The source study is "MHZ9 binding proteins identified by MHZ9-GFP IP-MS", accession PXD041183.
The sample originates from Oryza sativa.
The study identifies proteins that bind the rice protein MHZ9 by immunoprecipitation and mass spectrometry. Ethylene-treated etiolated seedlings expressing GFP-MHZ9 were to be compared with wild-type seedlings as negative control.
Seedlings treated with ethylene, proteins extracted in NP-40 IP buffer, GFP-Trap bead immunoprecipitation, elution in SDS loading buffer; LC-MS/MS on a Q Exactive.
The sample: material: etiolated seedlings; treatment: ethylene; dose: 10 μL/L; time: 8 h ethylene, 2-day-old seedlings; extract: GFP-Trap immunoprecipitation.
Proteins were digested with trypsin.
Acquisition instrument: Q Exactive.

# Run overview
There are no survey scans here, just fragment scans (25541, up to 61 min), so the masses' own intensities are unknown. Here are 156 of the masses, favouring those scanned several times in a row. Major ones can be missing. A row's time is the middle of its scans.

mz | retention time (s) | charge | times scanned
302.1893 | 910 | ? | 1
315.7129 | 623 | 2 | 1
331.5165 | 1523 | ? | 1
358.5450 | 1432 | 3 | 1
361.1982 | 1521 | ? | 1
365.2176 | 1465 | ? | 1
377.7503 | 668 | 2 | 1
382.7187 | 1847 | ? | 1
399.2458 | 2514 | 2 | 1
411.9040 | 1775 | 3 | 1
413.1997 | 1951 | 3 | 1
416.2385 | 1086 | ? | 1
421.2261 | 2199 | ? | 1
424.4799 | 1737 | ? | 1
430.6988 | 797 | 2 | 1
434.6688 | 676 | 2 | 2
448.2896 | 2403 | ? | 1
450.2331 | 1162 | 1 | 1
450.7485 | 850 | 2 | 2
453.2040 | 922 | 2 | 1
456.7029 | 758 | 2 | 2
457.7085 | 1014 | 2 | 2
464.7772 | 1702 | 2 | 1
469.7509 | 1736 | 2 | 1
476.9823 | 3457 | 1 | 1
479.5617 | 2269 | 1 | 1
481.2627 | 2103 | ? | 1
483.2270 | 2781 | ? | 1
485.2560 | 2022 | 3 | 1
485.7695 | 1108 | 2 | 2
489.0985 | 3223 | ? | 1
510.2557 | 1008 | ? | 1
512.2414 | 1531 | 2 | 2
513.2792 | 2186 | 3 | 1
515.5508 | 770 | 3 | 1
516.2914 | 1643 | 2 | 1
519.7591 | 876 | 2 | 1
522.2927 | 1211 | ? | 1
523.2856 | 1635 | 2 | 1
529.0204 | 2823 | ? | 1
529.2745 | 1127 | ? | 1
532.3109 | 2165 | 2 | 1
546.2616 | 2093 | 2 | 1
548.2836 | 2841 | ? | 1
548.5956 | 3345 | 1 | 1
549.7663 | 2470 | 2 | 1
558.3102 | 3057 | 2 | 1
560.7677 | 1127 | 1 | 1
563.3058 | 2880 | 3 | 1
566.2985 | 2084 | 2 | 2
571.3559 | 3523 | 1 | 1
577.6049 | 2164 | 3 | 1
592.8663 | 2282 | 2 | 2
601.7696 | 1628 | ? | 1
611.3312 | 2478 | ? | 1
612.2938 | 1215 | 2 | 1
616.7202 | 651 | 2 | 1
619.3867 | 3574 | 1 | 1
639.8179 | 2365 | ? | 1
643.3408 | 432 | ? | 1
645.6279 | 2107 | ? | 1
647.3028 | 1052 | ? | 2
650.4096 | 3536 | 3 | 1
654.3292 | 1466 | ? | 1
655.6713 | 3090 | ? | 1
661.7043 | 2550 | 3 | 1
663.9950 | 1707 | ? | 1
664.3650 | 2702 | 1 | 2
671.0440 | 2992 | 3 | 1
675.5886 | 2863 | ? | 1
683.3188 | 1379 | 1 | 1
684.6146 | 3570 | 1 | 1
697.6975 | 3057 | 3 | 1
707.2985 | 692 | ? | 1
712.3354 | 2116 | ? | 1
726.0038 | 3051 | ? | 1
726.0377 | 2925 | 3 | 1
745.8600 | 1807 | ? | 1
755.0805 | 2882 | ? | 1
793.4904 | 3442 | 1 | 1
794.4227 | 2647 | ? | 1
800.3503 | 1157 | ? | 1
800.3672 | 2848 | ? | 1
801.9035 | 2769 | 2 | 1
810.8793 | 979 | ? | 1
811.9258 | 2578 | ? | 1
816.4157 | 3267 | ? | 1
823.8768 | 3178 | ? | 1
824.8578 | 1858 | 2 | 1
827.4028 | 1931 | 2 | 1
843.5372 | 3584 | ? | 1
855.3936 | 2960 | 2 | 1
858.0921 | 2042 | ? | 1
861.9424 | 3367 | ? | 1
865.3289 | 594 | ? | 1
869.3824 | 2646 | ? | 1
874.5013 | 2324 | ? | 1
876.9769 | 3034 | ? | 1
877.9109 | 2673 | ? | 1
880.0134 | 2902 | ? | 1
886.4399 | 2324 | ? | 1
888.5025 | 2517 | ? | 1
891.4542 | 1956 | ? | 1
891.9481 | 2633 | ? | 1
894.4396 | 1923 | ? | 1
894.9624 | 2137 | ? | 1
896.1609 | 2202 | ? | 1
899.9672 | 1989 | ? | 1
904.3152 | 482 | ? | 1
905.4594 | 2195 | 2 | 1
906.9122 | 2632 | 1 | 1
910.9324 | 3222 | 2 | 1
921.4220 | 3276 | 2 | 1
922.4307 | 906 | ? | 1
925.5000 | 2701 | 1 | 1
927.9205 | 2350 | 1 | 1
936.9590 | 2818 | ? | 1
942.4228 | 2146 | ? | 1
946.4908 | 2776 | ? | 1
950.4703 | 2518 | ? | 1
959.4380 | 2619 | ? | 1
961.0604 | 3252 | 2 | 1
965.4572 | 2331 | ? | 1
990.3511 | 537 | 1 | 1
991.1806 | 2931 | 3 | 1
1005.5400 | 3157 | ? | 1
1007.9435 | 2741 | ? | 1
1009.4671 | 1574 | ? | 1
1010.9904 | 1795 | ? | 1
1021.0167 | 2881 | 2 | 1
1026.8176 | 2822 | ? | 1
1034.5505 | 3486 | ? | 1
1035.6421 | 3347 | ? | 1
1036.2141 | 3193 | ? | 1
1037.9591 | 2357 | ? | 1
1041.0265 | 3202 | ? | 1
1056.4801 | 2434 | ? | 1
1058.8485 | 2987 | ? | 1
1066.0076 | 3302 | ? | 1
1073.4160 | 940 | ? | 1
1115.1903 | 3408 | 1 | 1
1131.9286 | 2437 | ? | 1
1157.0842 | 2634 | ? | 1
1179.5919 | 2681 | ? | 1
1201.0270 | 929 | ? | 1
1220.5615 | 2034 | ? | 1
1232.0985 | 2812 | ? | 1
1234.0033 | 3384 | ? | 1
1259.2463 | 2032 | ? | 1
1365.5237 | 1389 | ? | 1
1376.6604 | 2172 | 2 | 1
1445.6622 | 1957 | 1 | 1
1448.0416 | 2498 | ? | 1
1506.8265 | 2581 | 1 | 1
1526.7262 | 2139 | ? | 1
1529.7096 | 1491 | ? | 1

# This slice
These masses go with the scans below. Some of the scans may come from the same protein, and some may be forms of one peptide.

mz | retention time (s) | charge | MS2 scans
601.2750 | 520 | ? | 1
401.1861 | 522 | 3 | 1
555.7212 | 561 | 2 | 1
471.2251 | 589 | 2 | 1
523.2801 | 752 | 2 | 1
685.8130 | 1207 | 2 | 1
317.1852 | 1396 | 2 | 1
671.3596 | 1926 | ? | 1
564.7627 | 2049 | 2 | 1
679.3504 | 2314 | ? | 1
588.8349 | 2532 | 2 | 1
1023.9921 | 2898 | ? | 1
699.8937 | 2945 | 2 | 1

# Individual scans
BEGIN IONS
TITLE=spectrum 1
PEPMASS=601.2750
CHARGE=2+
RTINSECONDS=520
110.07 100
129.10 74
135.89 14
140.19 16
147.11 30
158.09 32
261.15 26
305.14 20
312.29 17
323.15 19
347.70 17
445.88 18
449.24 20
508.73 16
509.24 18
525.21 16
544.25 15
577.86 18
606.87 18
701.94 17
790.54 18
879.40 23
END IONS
Ions assigned: y1 (147.11), y2 (261.15), y4 (449.24), y8 (879.40), y9(2+) (508.73), y10(2+) (544.25), b3 (323.15), b5 (525.21), y1-H2O (129.10), b3-H2O (305.14), a2 (158.09), imm. H (110.07)
Putative IDs: {"NAHSDIDSTNK": "99%"}

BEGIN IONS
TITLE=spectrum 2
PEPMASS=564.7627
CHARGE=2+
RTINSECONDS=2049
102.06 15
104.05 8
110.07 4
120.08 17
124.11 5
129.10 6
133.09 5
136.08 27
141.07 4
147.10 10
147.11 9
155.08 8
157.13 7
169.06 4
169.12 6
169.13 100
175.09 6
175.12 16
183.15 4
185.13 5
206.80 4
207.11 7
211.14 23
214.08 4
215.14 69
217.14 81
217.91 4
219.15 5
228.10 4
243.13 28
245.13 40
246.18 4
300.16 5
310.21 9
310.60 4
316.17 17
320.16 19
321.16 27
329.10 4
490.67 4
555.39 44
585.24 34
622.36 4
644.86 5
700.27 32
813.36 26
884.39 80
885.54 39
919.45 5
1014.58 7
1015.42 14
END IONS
Ions assigned: y1 (175.12), y4 (585.24), y5 (700.27), y6 (813.36), y7 (884.39), y8 (1015.42), b2 (245.13), b3 (316.17), a2 (217.14), internal-AL-CO (157.13), internal-AL (185.13), internal-ALD (300.16), imm. M (104.05), imm. Y (136.08)
Putative IDs: {"LMALDSC[Carbamidomethyl]YR": "99%"}

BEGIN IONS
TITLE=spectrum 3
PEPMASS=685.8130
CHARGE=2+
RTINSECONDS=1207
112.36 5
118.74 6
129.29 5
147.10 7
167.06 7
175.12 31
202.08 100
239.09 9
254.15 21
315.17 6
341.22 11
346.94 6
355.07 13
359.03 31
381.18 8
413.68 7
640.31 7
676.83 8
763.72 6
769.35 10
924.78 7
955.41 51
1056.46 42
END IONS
Ions assigned: y1 (175.12), y5 (640.31), y6 (769.35), y8 (955.41), y9 (1056.46), b2 (202.08), b3 (315.17)
Putative IDs: {"SNLTGEESYQSR": "99%"}

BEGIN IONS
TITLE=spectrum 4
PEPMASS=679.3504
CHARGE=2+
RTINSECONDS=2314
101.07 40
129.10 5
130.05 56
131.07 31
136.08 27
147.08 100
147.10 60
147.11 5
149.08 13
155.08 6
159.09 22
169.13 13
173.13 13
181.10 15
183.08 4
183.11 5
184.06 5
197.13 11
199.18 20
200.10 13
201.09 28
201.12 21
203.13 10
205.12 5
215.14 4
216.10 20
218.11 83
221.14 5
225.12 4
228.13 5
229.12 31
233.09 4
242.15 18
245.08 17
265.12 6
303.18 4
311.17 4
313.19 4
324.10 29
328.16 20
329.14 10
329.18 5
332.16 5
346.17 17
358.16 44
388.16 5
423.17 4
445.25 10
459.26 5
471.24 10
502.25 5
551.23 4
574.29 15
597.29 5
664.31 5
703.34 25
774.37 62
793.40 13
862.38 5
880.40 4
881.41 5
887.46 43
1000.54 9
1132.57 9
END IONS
Ions assigned: y3 (303.18), y5 (445.25), y6 (574.29), y7 (703.34), y8 (774.37), y9 (887.46), y10 (1000.54), b2 (229.12), b3 (358.16), b4 (471.24), a2 (201.12), internal-AAG (200.10)
Putative IDs: {"LDELLAEEAAAGR": "99%"}

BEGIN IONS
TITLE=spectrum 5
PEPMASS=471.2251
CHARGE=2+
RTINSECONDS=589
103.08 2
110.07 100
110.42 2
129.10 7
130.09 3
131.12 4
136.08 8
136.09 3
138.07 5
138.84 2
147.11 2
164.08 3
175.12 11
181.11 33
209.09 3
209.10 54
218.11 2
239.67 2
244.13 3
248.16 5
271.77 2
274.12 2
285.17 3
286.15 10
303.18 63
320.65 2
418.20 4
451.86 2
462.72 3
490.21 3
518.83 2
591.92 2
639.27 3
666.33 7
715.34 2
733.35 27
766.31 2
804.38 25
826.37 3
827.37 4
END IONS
Ions assigned: y1 (175.12), y2 (303.18), y3 (418.20), y6 (733.35), y7 (804.38), b2 (209.10), b6 (639.27), y2-H2O (285.17), y2-NH3 (286.15), y6-H2O (715.34), a2 (181.11), imm. H (110.07)
Putative IDs: {"HASLDDQR": "99%"}

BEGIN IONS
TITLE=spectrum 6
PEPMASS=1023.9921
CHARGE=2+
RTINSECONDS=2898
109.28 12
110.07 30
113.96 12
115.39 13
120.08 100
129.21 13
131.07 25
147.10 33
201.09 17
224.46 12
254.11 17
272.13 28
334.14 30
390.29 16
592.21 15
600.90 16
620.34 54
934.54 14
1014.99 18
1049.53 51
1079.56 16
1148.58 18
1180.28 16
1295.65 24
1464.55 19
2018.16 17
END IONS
Ions assigned: y5 (620.34), y9 (1049.53), y10 (1148.58), y11 (1295.65), b2 (201.09), b3 (272.13), b3-H2O (254.11), precursor-H2O(2+) (1014.99), internal-AFD (334.14), imm. F (120.08)
Putative IDs: {"EAAFDFAFVDADKPNYVK": "90%"}

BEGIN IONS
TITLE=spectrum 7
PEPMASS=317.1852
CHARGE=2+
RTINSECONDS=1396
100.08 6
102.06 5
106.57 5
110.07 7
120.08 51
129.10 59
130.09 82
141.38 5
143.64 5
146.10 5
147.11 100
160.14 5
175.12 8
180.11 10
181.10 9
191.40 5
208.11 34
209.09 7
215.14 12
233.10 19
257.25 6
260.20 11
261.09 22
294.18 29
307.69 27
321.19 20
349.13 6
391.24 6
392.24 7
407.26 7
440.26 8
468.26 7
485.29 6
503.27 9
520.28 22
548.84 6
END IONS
Ions assigned: nothing assigned
Putative IDs: not identified

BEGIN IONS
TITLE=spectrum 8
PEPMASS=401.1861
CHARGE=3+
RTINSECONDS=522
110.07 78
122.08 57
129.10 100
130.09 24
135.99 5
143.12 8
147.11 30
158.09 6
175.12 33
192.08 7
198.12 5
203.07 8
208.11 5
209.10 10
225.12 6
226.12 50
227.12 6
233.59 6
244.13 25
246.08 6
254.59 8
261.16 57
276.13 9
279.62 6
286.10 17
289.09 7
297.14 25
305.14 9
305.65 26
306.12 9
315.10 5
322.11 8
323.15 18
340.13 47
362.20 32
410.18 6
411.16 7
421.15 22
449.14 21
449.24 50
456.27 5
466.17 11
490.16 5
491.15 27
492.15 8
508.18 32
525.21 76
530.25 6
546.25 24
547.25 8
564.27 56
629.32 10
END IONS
The same neutral mass as scan 1, in a different charge state and at about the same time. Shared peaks include scan 1's b3, b5, y1, y2 and y4.
Ions assigned: y1 (147.11), y2 (261.16), y3 (362.20), y4 (449.24), y4(2+) (225.12), y5 (564.27), b3 (323.15), b4 (410.18), b5 (525.21), y1-H2O (129.10), y1-NH3 (130.09), y2-NH3 (244.13), y5-H2O (546.25), b3-H2O (305.14), b3-NH3 (306.12), b5-NH3 (508.18), b5-NH3(2+) (254.59), a2 (158.09), internal-SD (203.07), internal-AH (209.10), internal-HSD-H2O (322.11), internal-HSD (340.13), internal-AHSD (411.16), imm. H (110.07)
Putative IDs: {"NAHSDIDSTNK": "99%"}

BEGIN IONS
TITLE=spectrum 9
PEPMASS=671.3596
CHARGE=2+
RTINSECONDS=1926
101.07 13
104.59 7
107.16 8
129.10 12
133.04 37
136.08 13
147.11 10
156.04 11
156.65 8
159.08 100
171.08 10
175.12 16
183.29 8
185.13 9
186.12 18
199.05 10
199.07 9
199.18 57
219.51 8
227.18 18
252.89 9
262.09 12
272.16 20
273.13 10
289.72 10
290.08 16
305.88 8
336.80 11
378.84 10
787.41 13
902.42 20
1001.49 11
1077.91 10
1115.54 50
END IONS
Ions assigned: y1 (175.12), y7 (787.41), y8 (902.42), y9 (1001.49), y10 (1115.54), b2 (227.18), a2 (199.18), imm. Q (101.07)
Putative IDs: {"IINVDNVQEAAR": "90%"}

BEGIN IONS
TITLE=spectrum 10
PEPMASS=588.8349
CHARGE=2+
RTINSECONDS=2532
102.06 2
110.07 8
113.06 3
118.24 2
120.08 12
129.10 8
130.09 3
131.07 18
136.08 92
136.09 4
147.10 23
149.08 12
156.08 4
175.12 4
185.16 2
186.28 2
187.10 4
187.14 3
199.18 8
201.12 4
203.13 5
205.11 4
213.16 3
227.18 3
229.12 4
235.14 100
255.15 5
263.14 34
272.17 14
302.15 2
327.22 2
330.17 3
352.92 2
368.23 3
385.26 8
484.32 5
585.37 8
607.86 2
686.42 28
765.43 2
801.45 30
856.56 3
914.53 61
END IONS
Ions assigned: y1 (175.12), y2 (272.17), y3 (385.26), y4 (484.32), y5 (585.37), y6 (686.42), y7 (801.45), y8 (914.53), b2 (263.14), y2-NH3 (255.15), y3-NH3 (368.23), a2 (235.14), internal-VL-CO (185.16), internal-TV (201.12), internal-VL (213.16), internal-LD (229.12), imm. Y (136.08)
Putative IDs: {"YVLDTTVLPR": "99%"}

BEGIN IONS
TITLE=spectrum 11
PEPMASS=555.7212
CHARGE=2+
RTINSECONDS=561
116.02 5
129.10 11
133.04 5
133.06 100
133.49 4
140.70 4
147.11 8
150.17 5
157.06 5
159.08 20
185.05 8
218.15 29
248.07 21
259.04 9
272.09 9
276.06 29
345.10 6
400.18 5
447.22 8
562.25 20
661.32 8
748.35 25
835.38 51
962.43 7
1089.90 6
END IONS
Ions assigned: y1 (147.11), y2 (218.15), y4 (447.22), y5 (562.25), y6 (661.32), y7 (748.35), y8 (835.38), b2 (276.06), y1-H2O (129.10), a2 (248.07), internal-DND (345.10), imm. C(cam) (133.04)
Putative IDs: {"DC[Carbamidomethyl]SSVDNDAK": "99%"}

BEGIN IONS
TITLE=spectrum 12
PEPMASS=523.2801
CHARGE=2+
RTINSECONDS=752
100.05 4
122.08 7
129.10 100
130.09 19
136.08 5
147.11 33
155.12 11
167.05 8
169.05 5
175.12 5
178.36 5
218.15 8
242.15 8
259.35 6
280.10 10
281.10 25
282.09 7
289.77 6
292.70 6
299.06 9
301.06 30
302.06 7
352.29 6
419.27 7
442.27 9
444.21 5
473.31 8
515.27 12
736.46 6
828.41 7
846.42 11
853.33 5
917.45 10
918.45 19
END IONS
Ions assigned: y1 (147.11), y2 (218.15), y5 (473.31), y8 (846.42), y9 (917.45), b4 (444.21), b8 (828.41), y1-H2O (129.10), y1-NH3 (130.09)
Putative IDs: {"KADEEIAAAK": "99%"}

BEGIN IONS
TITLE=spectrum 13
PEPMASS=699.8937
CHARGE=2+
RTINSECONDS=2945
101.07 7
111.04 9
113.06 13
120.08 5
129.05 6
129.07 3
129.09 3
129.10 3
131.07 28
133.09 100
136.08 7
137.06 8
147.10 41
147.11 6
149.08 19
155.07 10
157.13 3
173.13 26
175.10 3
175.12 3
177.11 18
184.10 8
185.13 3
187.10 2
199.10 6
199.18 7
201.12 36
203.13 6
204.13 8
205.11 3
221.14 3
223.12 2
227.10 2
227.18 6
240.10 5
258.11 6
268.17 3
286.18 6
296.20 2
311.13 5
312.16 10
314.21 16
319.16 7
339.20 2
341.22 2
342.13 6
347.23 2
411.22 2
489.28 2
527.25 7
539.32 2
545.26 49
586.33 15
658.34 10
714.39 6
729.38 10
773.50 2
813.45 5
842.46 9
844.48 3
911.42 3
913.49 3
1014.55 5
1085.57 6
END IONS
Ions assigned: y1 (147.11), y2 (204.13), y3 (319.16), y5 (545.26), y6 (658.34), y7 (729.38), y8 (842.46), y9 (913.49), y10 (1014.55), b2 (201.12), b3 (314.21), y1-H2O (129.10), y5-H2O (527.25), b3-H2O (296.20), b6-H2O (539.32), a2 (173.13), internal-LAT-H2O (268.17), internal-LAT (286.18), internal-PED (342.13), internal-ALPE (411.22)
Putative IDs: {"SLLATALALPEDGK": "99%"}

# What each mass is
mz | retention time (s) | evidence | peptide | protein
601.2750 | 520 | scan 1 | NAHSDIDSTNK | ROMT-15
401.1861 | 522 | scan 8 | NAHSDIDSTNK | ROMT-15
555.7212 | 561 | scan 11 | DC[Carbamidomethyl]SSVDNDAK | Hydroxymethylglutaryl-CoA synthase (Q0J095)
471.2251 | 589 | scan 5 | HASLDDQR | Hydroxymethylglutaryl-CoA synthase (Q0J095)
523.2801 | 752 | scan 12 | KADEEIAAAK | Hydroxymethylglutaryl-CoA synthase (Q0J095)
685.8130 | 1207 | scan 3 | SNLTGEESYQSR | Hydroxymethylglutaryl-CoA synthase (Q0J095)
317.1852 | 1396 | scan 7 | unknown | -
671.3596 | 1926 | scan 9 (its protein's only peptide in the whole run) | IINVDNVQEAAR | AGPS2 (rests on one peptide)
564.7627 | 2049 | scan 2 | LMALDSC[Carbamidomethyl]YR | Hydroxymethylglutaryl-CoA synthase (Q0J095)
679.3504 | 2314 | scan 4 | LDELLAEEAAAGR | ROMT-15
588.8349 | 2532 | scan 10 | YVLDTTVLPR | ROMT-15
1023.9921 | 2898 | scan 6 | EAAFDFAFVDADKPNYVK | ROMT-15
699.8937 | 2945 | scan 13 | SLLATALALPEDGK | ROMT-15

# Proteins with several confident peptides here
- Scans 1, 4, 6, 8, 10 and 13: 5 peptides of Tricin synthase 1 (ROMT-15, Q9XGP7). These scans cover residues 13-23, 34-43, 95-108 and 146-176 of its 252 residues.
- Scans 2, 3, 5, 11 and 12: 5 peptides of Hydroxymethylglutaryl-CoA synthase (Os09g0521400, Q0J095). These scans cover residues 216-224, 271-280, 287-298, 346-353 and 451-460 of its 476 residues.